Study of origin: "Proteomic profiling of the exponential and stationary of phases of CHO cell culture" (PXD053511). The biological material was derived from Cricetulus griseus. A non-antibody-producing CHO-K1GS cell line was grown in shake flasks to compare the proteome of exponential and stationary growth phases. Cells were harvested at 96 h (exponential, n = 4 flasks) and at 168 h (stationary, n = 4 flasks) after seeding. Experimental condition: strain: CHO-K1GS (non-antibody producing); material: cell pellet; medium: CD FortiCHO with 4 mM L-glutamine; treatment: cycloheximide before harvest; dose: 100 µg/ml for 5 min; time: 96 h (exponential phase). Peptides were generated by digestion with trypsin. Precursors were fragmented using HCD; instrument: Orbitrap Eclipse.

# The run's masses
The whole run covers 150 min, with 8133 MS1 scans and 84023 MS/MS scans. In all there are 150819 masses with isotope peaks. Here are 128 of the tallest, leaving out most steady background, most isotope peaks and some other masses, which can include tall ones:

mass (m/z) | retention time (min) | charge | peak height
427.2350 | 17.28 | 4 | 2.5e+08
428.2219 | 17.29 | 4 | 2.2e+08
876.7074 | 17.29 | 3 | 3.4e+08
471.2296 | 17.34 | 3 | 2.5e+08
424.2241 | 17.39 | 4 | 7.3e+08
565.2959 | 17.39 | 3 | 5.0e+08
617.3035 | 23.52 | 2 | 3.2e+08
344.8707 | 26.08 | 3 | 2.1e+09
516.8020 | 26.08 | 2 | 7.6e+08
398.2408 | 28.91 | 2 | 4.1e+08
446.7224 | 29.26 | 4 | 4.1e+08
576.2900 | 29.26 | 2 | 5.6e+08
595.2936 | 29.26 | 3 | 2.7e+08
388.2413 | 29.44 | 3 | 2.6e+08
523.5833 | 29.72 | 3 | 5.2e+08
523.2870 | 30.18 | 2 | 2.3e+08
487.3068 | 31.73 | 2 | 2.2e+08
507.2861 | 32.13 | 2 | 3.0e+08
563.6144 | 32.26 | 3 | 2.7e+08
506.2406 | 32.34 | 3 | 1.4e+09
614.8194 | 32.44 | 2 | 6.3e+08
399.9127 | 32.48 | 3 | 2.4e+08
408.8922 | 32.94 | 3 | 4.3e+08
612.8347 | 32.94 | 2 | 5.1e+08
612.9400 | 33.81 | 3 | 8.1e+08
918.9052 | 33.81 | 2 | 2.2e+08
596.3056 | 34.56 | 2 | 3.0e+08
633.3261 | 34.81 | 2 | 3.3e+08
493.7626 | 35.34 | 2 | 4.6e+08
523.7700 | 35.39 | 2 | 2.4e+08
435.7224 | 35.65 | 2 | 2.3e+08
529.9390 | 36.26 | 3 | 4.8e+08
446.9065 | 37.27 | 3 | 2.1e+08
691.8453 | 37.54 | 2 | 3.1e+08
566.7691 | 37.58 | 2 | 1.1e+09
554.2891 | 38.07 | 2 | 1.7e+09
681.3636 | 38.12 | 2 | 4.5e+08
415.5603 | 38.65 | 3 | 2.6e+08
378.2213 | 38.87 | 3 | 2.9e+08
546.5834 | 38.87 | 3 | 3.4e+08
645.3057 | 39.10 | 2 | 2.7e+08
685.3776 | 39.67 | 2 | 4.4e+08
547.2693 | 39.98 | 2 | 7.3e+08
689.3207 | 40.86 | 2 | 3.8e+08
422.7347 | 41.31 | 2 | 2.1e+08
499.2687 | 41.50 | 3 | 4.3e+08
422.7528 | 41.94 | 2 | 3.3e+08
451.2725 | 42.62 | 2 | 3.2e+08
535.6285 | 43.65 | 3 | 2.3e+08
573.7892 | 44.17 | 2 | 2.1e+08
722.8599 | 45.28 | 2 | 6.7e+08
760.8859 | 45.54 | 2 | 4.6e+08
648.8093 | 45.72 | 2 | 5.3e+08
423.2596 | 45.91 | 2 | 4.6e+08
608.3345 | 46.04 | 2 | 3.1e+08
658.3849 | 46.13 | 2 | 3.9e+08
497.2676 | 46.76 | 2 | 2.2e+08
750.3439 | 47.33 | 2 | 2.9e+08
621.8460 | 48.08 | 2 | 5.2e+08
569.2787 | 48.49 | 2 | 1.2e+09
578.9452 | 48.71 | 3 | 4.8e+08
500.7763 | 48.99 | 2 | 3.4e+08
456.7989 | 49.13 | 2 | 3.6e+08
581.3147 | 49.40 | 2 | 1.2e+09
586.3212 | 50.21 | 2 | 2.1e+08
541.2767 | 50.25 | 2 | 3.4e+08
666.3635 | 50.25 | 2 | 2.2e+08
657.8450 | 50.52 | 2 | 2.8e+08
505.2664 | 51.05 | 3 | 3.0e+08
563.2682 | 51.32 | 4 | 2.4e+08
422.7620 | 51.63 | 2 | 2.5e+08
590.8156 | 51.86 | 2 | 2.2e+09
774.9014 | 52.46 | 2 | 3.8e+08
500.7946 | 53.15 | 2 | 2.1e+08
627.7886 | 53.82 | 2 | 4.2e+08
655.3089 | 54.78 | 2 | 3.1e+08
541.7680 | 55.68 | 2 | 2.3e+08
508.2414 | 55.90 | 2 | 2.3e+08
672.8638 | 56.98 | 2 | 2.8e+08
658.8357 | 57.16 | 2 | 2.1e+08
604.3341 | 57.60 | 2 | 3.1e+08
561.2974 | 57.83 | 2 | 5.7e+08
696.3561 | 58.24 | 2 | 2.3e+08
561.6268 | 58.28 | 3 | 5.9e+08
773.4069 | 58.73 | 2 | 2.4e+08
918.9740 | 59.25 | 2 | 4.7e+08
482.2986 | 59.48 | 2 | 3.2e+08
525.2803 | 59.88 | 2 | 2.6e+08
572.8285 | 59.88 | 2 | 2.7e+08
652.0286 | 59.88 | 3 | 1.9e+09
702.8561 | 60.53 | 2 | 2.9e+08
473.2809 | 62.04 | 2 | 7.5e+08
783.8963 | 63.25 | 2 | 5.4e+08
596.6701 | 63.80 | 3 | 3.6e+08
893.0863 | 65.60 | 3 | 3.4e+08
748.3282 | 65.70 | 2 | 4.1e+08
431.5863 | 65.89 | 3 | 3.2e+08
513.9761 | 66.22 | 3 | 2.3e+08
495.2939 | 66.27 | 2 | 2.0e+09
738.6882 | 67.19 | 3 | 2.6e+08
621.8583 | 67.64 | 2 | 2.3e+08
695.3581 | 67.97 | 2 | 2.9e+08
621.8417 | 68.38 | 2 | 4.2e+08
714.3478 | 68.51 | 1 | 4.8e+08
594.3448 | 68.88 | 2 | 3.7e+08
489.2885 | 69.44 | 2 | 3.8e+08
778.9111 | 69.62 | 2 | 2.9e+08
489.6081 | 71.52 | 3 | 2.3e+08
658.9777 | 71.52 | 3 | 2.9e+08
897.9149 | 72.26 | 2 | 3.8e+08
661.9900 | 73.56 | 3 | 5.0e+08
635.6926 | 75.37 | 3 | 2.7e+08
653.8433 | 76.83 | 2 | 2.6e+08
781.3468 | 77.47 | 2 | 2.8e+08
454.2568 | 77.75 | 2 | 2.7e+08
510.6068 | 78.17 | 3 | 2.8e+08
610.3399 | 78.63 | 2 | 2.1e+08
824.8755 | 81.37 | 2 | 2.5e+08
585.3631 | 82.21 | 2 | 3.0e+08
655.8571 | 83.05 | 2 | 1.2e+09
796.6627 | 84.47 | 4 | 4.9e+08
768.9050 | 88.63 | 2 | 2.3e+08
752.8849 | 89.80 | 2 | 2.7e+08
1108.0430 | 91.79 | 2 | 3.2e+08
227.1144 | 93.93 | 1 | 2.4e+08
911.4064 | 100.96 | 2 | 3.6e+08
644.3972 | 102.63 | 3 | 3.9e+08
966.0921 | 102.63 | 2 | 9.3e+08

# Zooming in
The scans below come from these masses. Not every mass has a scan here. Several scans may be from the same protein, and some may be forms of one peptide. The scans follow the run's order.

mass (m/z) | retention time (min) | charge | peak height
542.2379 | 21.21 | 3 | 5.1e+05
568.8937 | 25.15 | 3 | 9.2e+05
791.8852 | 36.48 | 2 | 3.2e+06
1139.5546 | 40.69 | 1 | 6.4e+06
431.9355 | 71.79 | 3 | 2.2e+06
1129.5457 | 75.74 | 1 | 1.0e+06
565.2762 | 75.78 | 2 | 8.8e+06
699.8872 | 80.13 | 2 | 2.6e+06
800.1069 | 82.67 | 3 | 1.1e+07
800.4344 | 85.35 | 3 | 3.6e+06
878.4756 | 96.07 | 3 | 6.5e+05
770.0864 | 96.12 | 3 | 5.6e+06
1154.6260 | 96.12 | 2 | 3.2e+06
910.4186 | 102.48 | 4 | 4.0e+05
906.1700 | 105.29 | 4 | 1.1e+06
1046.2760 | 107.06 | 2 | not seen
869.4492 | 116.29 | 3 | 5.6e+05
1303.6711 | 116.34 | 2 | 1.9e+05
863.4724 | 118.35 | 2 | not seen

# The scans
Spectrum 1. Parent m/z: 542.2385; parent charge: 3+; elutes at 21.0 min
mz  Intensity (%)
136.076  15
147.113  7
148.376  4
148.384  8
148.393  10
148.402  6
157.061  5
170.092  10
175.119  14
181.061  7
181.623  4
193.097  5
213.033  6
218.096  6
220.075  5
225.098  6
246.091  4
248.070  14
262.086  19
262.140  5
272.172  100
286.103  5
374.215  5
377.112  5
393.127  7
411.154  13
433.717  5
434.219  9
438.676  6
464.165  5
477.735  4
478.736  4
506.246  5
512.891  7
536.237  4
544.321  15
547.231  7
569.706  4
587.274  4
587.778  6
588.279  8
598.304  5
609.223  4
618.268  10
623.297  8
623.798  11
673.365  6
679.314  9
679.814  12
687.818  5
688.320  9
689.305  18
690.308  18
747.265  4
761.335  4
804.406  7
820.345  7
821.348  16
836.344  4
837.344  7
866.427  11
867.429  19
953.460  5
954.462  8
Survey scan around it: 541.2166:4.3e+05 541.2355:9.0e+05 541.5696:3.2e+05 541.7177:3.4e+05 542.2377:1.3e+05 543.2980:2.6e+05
Best hit: SHC[Carbamidomethyl]HSPDMEGLQAR, probability 90%
Protein: FLYWCH-type zinc finger-containing protein 1 (H671_7g18552, A0A061HZZ3)
Explained peaks: y1 (175.119), b2 (225.098), y3 (374.215), b7++ (411.154), precursor-H2O+++ (536.237), y5 (544.321), b10++ (569.706), b5 (609.223), y6 (673.365), y7 (804.406)
Likely co-fragmented peptide: NM[Oxidation]MAAC[Carbamidomethyl]DPR (2+), giving b2 (262.086), y2 (272.172), b3 (393.127), b4 (464.165), y4 (547.231), y5 (618.268), y6 (689.305), y7 (820.345)

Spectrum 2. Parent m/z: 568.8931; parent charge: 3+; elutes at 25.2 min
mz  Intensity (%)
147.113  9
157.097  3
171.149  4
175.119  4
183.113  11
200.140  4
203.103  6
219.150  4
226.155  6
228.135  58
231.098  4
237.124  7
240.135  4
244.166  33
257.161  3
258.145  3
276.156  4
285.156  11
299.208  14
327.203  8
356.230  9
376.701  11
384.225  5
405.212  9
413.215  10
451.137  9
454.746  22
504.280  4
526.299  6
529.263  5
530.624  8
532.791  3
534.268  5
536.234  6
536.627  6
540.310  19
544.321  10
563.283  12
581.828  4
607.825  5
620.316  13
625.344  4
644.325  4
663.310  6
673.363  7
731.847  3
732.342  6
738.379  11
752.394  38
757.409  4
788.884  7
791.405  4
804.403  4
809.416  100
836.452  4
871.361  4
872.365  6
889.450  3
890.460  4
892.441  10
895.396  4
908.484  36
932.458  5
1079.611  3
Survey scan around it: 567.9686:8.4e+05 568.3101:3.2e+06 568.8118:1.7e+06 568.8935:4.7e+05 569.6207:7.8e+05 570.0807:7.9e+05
Best hit: S[Phospho]HC[Carbamidomethyl]HSPDMEGLQAR, probability 25%; or SHC[Carbamidomethyl]HS[Phospho]PDMEGLQAR, probability 15%; or something else, probability 60%
Too few site-determining ions to place the modification firmly.
Protein: FLYWCH-type zinc finger-containing protein 1 (H671_7g18552, A0A061HZZ3), if the peptide is right
Explained peaks, assuming the first: y1 (175.119), b7++ (451.137), precursor-H3PO4+++ (536.234), y5 (544.321), y6 (673.363), y7 (804.403)

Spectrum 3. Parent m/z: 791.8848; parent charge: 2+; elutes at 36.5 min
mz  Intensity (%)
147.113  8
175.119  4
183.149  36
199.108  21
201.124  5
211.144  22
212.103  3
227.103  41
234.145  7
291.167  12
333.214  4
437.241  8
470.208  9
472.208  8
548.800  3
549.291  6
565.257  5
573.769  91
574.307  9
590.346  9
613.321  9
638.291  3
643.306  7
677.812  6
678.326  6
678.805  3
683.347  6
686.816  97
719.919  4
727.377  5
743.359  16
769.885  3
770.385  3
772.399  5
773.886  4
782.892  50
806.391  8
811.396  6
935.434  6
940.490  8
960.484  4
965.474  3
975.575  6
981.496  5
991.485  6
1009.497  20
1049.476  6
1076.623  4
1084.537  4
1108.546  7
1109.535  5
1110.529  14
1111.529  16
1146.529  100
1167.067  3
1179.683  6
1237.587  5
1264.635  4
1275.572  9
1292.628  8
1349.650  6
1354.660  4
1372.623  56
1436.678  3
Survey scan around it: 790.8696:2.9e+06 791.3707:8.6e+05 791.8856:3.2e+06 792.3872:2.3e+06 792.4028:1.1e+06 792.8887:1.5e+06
Best hit: PLPEPNEQESESVK, probability 99%
Protein: FLYWCH-type zinc finger-containing protein 1 (H671_7g18552, A0A061HZZ3)
Explained peaks: y1 (147.113), a2 (183.149), int(PE-CO) (199.108), b2 (211.144), int(PN) (212.103), int(PE) (227.103), y3 (333.214), b4 (437.241), y5 (549.291), y10-NH3++ (565.257), y10++ (573.769), y11++ (638.291), y12-H2O++ (677.812), y6 (678.326), y12++ (686.816), y13++ (743.359), y7 (806.391), y8 (935.434), y9 (1049.476), y10 (1146.529), y11 (1275.572), y12 (1372.623)

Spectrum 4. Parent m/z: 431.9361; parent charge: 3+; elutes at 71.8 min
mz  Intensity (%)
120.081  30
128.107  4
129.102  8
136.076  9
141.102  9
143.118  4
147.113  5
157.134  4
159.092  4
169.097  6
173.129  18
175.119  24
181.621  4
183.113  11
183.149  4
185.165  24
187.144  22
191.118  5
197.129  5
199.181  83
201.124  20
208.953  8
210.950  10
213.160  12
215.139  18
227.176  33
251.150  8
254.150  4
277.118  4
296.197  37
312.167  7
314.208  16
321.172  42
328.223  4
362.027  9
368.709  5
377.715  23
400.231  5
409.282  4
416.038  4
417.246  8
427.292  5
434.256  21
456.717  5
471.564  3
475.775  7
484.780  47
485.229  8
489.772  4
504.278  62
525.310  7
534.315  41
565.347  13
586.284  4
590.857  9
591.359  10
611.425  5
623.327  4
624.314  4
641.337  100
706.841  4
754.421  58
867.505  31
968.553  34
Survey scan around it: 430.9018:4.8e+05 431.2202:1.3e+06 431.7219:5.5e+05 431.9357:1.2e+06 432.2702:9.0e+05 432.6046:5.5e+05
Best hit: ILVTLLHSLER, probability 99%
Protein: Acetyl-CoA acetyltransferase, cytosolic (LOC100760000, G3HGP4)
Explained peaks: int(VT-CO) (173.129), y1 (175.119), int(VT-H2O) (183.113), int(LV-CO) (185.165), int(TL-CO) (187.144), int(TL-H2O) (197.129), a2 (199.181), int(VT) (201.124), int(LV) (213.160), int(TL) (215.139), b2 (227.176), int(LH) (251.150), int(LVT-H2O) (296.197), y5-H2O++ (312.167), int(LVT) (314.208), y5++ (321.172), int(TLL) (328.223), y6-H2O++ (368.709), y6++ (377.715), b4-H2O (409.282), y3 (417.246), b4 (427.292), y7++ (434.256), y8-H2O++ (475.775), y8++ (484.780), y4 (504.278), y9-H2O++ (525.310), y9++ (534.315), y10++ (590.857), y10++ iso1 (591.359), y5-H2O (623.327), y5-NH3 (624.314), y5 (641.337), y6 (754.421), y7 (867.505), y8 (968.553)

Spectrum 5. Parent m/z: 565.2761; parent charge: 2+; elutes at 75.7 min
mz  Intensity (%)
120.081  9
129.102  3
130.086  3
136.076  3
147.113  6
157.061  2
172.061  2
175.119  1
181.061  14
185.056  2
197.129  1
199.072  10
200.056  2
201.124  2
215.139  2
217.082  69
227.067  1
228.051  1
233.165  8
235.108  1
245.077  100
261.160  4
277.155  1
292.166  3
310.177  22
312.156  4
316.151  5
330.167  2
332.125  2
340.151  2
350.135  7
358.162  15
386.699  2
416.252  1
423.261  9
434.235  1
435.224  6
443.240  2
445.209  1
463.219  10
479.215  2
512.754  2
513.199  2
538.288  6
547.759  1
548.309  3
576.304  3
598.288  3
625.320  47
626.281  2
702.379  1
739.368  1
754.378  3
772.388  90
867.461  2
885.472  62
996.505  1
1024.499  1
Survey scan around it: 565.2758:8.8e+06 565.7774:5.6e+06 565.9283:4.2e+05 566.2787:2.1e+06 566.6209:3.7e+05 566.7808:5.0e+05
Best hit: DELFSDIYK, probability 99%
Protein: Translationally-controlled tumor protein (Tpt1, A0A8C2MTK2)
Explained peaks: imm(F) (120.081), y1-H2O (129.102), y1-NH3 (130.086), imm(Y) (136.076), y1 (147.113), a2 (217.082), b2-H2O (227.067), int(LF-CO) (233.165), int(FS) (235.108), b2 (245.077), int(LF) (261.160), int(IY) (277.155), y2-H2O (292.166), y2 (310.177), int(SDI) (316.151), a3 (330.167), int(FSD-H2O) (332.125), b3-H2O (340.151), int(FSD) (350.135), b3 (358.162), y6++ (386.699), y3 (423.261), y7-H2O++ (434.235), y7++ (443.240), int(LFSD) (463.219), int(SDIY) (479.215), y4 (538.288), y5 (625.320), y6-H2O (754.378), y6 (772.388), y7-H2O (867.461), y7 (885.472), y8-H2O (996.505)

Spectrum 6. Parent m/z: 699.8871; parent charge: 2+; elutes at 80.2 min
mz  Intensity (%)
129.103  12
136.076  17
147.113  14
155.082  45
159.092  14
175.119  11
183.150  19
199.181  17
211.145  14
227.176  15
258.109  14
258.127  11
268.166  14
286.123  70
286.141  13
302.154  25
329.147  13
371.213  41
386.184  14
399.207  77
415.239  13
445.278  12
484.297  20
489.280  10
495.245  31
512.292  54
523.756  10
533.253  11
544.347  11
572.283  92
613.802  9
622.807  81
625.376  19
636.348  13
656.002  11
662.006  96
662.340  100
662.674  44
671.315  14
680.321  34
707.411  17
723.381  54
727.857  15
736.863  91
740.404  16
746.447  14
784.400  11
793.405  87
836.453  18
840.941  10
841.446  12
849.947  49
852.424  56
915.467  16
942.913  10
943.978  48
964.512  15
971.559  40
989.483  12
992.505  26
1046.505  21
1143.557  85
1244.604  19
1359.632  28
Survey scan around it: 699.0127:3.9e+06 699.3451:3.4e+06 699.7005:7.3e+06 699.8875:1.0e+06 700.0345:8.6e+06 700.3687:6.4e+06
Best hit: VDAAAPQPLEFLK, probability 90%
Protein: FLYWCH-type zinc finger-containing protein 1 (H671_7g18552, A0A061HZZ3)
Explained peaks: y1-H2O (129.103), y1 (147.113), b3 (286.141), y6 (746.447), a10 (964.512), y8 (971.559), b10 (992.505)
Likely co-fragmented peptide: IPGMLIIDTPGHESFSNLR (3+), giving y1 (175.119), b2 (211.145), b3 (268.166), b4 (399.207), y4 (489.280), b5 (512.292), b6 (625.376), y5 (636.348), y6 (723.381), y7 (852.424), y8 (989.483), y9 (1046.505), y10 (1143.557), y11 (1244.604), y12 (1359.632)

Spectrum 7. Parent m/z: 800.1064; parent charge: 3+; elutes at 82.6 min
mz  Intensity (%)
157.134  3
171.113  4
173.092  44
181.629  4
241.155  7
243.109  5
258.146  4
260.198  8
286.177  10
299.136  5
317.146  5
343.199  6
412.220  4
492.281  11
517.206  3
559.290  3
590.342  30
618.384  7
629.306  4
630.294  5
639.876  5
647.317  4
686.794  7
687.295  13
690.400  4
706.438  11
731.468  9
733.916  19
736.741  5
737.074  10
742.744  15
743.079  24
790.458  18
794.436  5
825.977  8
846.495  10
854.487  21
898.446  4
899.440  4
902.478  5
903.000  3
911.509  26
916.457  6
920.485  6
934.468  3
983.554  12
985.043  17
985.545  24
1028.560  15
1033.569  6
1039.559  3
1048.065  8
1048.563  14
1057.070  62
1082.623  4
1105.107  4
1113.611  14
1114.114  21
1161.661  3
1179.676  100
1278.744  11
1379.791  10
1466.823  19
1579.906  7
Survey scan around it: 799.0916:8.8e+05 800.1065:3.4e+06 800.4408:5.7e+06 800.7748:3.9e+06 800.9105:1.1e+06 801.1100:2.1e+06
Best hit: TAIGSFNGALSTVPVHDLGTTVIK, probability 99%
Protein: Acetyl-CoA acetyltransferase, cytosolic (LOC100760000, G3HGP4)
Explained peaks: int(IG) (171.113), b2 (173.092), int(NGA) (243.109), int(IGS) (258.146), y2 (260.198), b3 (286.177), b4 (343.199), b5-H2O (412.220), y9++ (492.281), b6-H2O (559.290), y11++ (590.342), y6 (618.384), y12++ (639.876), y13++ (690.400), y7 (731.468), y14++ (733.916), y22+++ (742.744), y22+++ iso1 (743.079), y15++ (790.458), precursor-NH3+++ (794.436), y16++ (825.977), y8 (846.495), y17++ (854.487), y18-NH3++ (903.000), y18++ (911.509), y9 (983.554), y19++ (985.043), y19++ iso1 (985.545), y20++ (1028.560), y21-H2O++ (1048.065), y21-NH3++ (1048.563), y21++ (1057.070), y10 (1082.623), y22-NH3++ (1105.107), y22++ (1113.611), y22++ iso1 (1114.114), y11-H2O (1161.661), y11 (1179.676), y12 (1278.744), y13 (1379.791), y14 (1466.823), y15 (1579.906)

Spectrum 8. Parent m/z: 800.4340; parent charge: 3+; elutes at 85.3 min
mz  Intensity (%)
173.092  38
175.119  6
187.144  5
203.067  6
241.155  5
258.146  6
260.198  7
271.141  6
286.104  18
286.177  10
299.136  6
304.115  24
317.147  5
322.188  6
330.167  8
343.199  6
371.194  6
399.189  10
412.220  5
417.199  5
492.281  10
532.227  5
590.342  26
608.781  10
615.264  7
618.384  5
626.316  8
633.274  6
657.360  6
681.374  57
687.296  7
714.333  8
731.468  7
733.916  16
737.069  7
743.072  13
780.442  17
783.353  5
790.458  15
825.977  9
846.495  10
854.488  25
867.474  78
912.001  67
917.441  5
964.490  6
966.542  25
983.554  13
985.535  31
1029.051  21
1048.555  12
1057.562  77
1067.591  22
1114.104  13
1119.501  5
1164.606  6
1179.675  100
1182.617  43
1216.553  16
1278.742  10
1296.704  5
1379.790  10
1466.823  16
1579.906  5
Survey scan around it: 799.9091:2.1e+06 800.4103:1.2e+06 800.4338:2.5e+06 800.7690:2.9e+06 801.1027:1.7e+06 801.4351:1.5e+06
Compared with scan 7, the neutral mass is about 0.98 Da heavier. The peaks in common include scan 7's y12, y13, y14, y14++, y15, y15++, y16++ and y17++. Moved by the same mass, divided by the ion's charge: scan 7's y18++ to 912.001, y19++ to 985.535, y20++ to 1029.051, y21++ to 1057.562, y22++ to 1114.104.
Best hit: TAIGSFN[Deamidated]GALSTVPVHDLGTTVIK, probability 99%
Protein: Acetyl-CoA acetyltransferase, cytosolic (LOC100760000, G3HGP4)
Explained peaks: b2 (173.092), int(IGS) (258.146), y2 (260.198), b3 (286.177), b4 (343.199), b5-H2O (412.220), y9++ (492.281), y11++ (590.342), y6 (618.384), y7 (731.468), y14++ (733.916), y22+++ (743.072), y15++ (790.458), y16++ (825.977), y8 (846.495), y17++ (854.488), y18++ (912.001), y9 (983.554), y19++ (985.535), y20++ (1029.051), y21-H2O++ (1048.555), y21++ (1057.562), y22++ (1114.104), y11 (1179.675), y12 (1278.742), y13 (1379.790), y14 (1466.823), y15 (1579.906)

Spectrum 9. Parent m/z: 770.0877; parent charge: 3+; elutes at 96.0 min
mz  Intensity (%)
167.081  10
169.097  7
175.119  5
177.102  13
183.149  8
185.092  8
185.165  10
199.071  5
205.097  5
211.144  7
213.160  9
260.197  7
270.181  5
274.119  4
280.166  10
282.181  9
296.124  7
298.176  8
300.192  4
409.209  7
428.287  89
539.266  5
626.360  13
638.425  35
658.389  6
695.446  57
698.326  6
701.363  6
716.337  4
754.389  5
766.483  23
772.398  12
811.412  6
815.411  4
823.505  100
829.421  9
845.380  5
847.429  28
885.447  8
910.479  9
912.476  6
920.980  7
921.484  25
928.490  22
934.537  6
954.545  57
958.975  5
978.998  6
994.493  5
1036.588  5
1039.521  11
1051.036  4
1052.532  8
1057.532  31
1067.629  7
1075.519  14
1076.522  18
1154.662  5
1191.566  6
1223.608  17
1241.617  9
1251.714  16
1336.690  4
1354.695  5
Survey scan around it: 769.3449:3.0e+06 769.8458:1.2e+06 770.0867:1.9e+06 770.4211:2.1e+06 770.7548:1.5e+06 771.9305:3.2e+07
Best hit: IVSWSQAGVEPSIMGAGPIPAIK, probability 99%
Protein: Acetyl-CoA acetyltransferase, cytosolic (LOC100760000, G3HGP4)
Explained peaks: int(PS-H2O) (167.081), int(PA) (169.097), int(PI-CO) (183.149), int(PS) (185.092), a2 (185.165), int(PI) (211.144), b2 (213.160), y2 (260.197), int(SW) (274.119), int(PSI-H2O) (280.166), b3-H2O (282.181), int(PSI) (298.176), b3 (300.192), y4 (428.287), y13++ (626.360), y6 (638.425), y7 (695.446), b6 (701.363), b7-H2O (754.389), y8 (766.483), b7 (772.398), b8-H2O (811.412), y9 (823.505), b8 (829.421), b9-H2O (910.479), b9 (928.490), y10 (954.545), b10-H2O (1039.521), b10 (1057.532), y11 (1067.629), y12 (1154.662), b12-H2O (1223.608), b12 (1241.617), y13 (1251.714), b13-H2O (1336.690), b13 (1354.695)

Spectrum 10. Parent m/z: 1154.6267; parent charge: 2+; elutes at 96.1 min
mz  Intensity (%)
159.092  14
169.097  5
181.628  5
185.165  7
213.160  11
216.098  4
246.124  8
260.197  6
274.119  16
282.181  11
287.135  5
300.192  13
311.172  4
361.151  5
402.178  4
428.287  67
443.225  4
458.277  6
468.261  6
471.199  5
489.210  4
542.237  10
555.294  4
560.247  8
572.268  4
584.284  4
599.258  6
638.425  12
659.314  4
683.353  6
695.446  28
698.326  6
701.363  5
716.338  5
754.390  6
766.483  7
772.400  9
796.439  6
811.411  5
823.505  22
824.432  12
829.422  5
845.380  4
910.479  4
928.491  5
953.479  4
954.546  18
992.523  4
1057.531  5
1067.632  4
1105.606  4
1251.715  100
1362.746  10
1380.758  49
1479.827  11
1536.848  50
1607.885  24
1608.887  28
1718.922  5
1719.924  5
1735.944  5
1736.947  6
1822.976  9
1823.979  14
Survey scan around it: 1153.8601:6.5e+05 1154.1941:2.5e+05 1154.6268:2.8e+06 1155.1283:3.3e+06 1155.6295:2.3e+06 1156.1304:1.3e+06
Same neutral mass as scan 9, at another charge and at about the same time. Shared peaks include that scan's y4, y6, y7, y8, y9, y10, y11 and y13.
Best hit: IVSWSQAGVEPSIMGAGPIPAIK, probability 99%
Protein: Acetyl-CoA acetyltransferase, cytosolic (LOC100760000, G3HGP4)
Explained peaks: imm(W) (159.092), int(PA) (169.097), a2 (185.165), b2 (213.160), int(SQ) (216.098), int(SW-CO) (246.124), y2 (260.197), int(SW) (274.119), b3-H2O (282.181), int(SQA) (287.135), b3 (300.192), int(SWS) (361.151), int(WSQ) (402.178), y4 (428.287), b4-H2O (468.261), int(SWSQ) (489.210), b5-H2O (555.294), y6 (638.425), b6-H2O (683.353), y7 (695.446), b6 (701.363), b7-H2O (754.390), y8 (766.483), b7 (772.400), b8-H2O (811.411), y9 (823.505), b8 (829.422), b9-H2O (910.479), b9 (928.491), y10 (954.546), b10 (1057.531), y11 (1067.632), y13 (1251.715), y14-H2O (1362.746), y14 (1380.758), y15 (1479.827), y16 (1536.848), y17 (1607.885), y17 iso1 (1608.887), y18-NH3 (1718.922), y18-NH3 iso1 (1719.924), y18 (1735.944), y18 iso1 (1736.947), y19 (1822.976), y19 iso1 (1823.979)

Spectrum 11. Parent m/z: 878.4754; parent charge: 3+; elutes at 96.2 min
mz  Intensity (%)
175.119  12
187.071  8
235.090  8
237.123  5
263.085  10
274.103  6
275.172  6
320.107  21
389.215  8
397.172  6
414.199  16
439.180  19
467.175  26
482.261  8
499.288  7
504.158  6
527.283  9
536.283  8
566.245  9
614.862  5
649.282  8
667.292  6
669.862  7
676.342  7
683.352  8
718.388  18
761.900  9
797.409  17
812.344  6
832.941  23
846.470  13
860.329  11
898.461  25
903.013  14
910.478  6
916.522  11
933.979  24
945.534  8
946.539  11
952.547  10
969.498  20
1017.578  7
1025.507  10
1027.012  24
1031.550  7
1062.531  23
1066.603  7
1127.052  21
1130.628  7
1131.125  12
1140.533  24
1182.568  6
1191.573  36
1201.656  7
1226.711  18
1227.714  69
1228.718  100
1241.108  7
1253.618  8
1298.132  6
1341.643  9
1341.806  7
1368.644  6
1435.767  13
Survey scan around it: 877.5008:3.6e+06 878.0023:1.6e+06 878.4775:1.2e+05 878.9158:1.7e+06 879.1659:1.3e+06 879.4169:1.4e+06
Best hit: GSEVEDLVLLDEESRPLNLPPALK, probability 90%
Protein: CDKN2A-interacting protein isoform X3 (Cdkn2aip, A0A9J7EYW8)
Explained peaks: b3 (274.103), y15++ (846.470), y16++ (903.013), y17++ (952.547), y19++ (1066.603), y20++ (1131.125)
Likely co-fragmented peptide: DASDDLDDLNFFNQK (2+), giving b2 (187.071), y2 (275.172), y3 (389.215), b5 (504.158), y4 (536.283), y5 (683.352), y7 (910.478), y8 (1025.507), y9 (1140.533), y10 (1253.618), y11 (1368.644)

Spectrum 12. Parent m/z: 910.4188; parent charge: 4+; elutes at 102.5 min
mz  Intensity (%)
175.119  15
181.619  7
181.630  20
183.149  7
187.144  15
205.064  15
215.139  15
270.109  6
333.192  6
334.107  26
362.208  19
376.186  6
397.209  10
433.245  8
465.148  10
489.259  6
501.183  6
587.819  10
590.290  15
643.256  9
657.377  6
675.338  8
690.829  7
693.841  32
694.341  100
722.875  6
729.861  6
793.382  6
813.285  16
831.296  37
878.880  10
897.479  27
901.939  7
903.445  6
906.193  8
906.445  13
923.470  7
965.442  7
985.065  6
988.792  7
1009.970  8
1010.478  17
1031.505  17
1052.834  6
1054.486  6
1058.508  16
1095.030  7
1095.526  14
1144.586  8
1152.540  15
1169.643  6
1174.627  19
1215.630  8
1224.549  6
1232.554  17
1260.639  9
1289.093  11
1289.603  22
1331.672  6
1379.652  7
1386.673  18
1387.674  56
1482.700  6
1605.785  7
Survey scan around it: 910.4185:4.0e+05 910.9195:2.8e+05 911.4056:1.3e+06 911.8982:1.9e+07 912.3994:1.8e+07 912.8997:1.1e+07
Best hit: M[Oxidation]GEMPLADSILC[Carbamidomethyl]DGLTDAFHNYHMGITAENVAK picked at isotope +1, probability 90%
Protein: Acetyl-CoA acetyltransferase, cytosolic (LOC100760000, G3HGP4)
Explained peaks: b2 (205.064), b3-CH4SO (270.109), b3 (334.107), b4 (465.148), y16++ (901.939), y18++ (1009.970), y18++ iso1 (1010.478), y29+++ (1058.508), y20++ (1095.030), y20++ iso1 (1095.526), y21++ (1152.540), y22++ (1232.554), y23++ (1289.093), y23++ iso1 (1289.603)

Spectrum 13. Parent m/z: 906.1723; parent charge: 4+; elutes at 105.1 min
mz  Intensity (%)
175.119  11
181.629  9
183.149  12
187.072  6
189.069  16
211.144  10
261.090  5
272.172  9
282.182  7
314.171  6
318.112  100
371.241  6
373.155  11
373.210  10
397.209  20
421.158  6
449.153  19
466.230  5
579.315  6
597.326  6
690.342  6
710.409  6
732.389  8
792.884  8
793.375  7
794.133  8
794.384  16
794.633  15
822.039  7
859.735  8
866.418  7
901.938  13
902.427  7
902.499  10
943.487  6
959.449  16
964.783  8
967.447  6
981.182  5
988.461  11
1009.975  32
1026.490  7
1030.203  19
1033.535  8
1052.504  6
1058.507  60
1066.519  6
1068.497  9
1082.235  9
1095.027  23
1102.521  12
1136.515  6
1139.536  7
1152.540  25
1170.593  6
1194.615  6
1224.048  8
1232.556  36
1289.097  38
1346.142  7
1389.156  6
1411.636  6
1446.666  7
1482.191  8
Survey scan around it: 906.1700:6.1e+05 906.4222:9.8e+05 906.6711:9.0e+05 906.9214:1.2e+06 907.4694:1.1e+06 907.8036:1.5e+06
Best hit: MGEMPLADSILC[Carbamidomethyl]DGLTDAFHNYHMGITAENVAK, probability 99%
Protein: Acetyl-CoA acetyltransferase, cytosolic (LOC100760000, G3HGP4)
Explained peaks: int(PL-CO) (183.149), int(GE) (187.072), b2 (189.069), int(PL) (211.144), int(EM) (261.090), int(PLA) (282.182), b3 (318.112), int(PLAD) (397.209), a4 (421.158), b4 (449.153), int(PLADSI) (597.326), y7 (732.389), y14++ (792.884), y22+++ (822.039), y23+++ (859.735), y15++ (866.418), y16++ (901.938), y9 (902.499), y17++ (959.449), y26+++ (964.783), y27+++ (988.461), y18++ (1009.975), y10 (1033.535), y29+++ (1058.507), y19++ (1066.519), y20++ (1095.027), y21++ (1152.540), y11 (1170.593), y22-NH3++ (1224.048), y22++ (1232.556), y23++ (1289.097), y25++ (1389.156), y26++ (1446.666), y27++ (1482.191)

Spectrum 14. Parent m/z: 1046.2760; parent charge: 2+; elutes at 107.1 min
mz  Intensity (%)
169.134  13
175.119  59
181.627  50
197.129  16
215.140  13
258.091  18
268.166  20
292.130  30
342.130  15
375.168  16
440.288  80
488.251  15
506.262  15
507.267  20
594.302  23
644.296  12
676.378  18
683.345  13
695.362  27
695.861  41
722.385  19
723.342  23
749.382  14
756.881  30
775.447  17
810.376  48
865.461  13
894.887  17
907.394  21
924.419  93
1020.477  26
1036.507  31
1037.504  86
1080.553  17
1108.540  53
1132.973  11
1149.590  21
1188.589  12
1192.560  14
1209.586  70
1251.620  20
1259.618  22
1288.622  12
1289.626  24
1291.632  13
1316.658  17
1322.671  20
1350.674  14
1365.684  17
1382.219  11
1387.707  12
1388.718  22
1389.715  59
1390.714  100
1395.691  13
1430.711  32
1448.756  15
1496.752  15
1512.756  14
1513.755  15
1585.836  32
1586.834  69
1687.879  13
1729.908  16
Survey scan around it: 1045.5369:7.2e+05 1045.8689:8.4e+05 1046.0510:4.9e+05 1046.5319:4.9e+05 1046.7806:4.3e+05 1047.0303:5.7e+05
Best hit: unidentified

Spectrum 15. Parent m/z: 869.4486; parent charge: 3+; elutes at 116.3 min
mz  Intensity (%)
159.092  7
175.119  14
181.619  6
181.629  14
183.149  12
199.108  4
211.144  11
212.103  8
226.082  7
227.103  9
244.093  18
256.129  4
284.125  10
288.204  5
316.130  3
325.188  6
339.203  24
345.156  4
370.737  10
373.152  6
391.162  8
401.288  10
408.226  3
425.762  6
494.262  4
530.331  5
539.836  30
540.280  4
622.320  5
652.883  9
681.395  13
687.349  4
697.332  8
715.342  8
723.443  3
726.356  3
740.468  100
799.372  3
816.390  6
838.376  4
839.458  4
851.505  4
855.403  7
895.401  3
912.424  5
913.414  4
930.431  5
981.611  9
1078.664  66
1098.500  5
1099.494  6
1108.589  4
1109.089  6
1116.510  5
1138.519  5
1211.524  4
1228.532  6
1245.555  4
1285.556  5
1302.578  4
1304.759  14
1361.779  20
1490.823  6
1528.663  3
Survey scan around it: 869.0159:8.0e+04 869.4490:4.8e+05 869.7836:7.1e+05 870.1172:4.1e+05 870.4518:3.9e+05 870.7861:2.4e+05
Best hit: ENFPNLTNWEGPEPLQPLELLR, probability 99%
Protein: FLYWCH-type zinc finger-containing protein 1 (H671_7g18552, A0A061HZZ3)
Explained peaks: imm(W) (159.092), y1 (175.119), int(PL-CO) (183.149), int(PE-CO) (199.108), int(PL) (211.144), int(PN) (212.103), b2-H2O (226.082), int(PE) (227.103), b2 (244.093), int(EGP) (284.125), y2 (288.204), int(WE) (316.130), int(PNL) (325.188), int(PLQ) (339.203), y6++ (370.737), b3-H2O (373.152), b3 (391.162), y3 (401.288), y7-H2O++ (425.762), y4 (530.331), y9++ (539.836), int(PNLTN) (540.280), y11++ (652.883), y12++ (681.395), a6 (687.349), b6-H2O (697.332), b6 (715.342), y6-NH3 (723.443), int(PNLTNW) (726.356), y6 (740.468), b7 (816.390), y7-NH3 (851.505), b8-H2O (912.424), b8-NH3 (913.414), b8 (930.431), y8 (981.611), y9 (1078.664), b9-H2O (1098.500), b9-NH3 (1099.494), y19++ (1108.589), y19++ iso1 (1109.089), b9 (1116.510), b10-NH3 (1228.532), b10 (1245.555), b11-NH3 (1285.556), b11 (1302.578), y11 (1304.759), y12 (1361.779), y13 (1490.823), b13 (1528.663)

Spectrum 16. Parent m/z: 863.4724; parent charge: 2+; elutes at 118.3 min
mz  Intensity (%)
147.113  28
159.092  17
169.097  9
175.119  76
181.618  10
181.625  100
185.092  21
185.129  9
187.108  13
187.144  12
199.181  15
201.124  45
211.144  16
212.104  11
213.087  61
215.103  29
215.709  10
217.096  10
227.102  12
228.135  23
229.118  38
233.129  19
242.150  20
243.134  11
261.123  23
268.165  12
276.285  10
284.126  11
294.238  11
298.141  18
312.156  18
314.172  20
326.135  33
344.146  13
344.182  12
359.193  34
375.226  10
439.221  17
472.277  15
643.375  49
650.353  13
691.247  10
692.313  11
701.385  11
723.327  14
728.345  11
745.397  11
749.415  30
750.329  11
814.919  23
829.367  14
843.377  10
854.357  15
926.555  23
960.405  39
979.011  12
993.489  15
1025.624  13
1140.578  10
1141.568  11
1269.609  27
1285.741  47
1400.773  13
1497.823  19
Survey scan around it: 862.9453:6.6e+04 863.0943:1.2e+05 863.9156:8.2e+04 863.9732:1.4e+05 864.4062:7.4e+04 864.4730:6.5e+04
Best hit: unassigned

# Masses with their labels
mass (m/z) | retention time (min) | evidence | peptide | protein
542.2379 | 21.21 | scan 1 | SHC[Carbamidomethyl]HSPDMEGLQAR | FLYWCH-type zinc finger-containing protein 1 (A0A061HZZ3)
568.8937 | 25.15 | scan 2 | S[Phospho]HC[Carbamidomethyl]HSPDMEGLQAR (only a guess) | FLYWCH-type zinc finger-containing protein 1 (A0A061HZZ3), if the peptide is right
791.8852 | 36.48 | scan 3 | PLPEPNEQESESVK | FLYWCH-type zinc finger-containing protein 1 (A0A061HZZ3)
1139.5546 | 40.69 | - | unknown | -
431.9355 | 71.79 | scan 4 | ILVTLLHSLER | Acetyl-CoA acetyltransferase, cytosolic (G3HGP4)
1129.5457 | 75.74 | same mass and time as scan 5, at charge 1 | DELFSDIYK | Tpt1
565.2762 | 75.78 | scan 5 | DELFSDIYK | Tpt1
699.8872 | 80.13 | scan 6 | VDAAAPQPLEFLK | FLYWCH-type zinc finger-containing protein 1 (A0A061HZZ3)
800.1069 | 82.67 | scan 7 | TAIGSFNGALSTVPVHDLGTTVIK | Acetyl-CoA acetyltransferase, cytosolic (G3HGP4)
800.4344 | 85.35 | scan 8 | TAIGSFN[Deamidated]GALSTVPVHDLGTTVIK | Acetyl-CoA acetyltransferase, cytosolic (G3HGP4)
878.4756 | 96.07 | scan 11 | GSEVEDLVLLDEESRPLNLPPALK | Cdkn2aip
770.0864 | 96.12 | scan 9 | IVSWSQAGVEPSIMGAGPIPAIK | Acetyl-CoA acetyltransferase, cytosolic (G3HGP4)
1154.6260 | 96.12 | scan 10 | IVSWSQAGVEPSIMGAGPIPAIK | Acetyl-CoA acetyltransferase, cytosolic (G3HGP4)
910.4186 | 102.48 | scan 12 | M[Oxidation]GEMPLADSILC[Carbamidomethyl]DGLTDAFHNYHMGITAENVAK picked at isotope +1 | Acetyl-CoA acetyltransferase, cytosolic (G3HGP4)
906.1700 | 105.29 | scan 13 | MGEMPLADSILC[Carbamidomethyl]DGLTDAFHNYHMGITAENVAK | Acetyl-CoA acetyltransferase, cytosolic (G3HGP4)
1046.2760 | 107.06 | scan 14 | unknown | -
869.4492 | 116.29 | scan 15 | ENFPNLTNWEGPEPLQPLELLR | FLYWCH-type zinc finger-containing protein 1 (A0A061HZZ3)
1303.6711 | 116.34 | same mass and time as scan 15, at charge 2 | ENFPNLTNWEGPEPLQPLELLR | FLYWCH-type zinc finger-containing protein 1 (A0A061HZZ3)
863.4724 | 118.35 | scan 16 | unknown | -

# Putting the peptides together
- Scans 1, 3, 6 and 15: 4 peptides of FLYWCH-type zinc finger-containing protein 1 (H671_7g18552, A0A061HZZ3). These scans cover residues 102-115, 180-192, 387-400 and 646-667 of its 1058 residues. Scan 2 may belong here too.
- Scans 4, 7, 8, 9, 10, 12 and 13: 4 peptides of Acetyl-CoA acetyltransferase, cytosolic (LOC100760000, G3HGP4). These scans cover residues 16-39, 137-169, 280-302 and 362-372 of its 397 residues.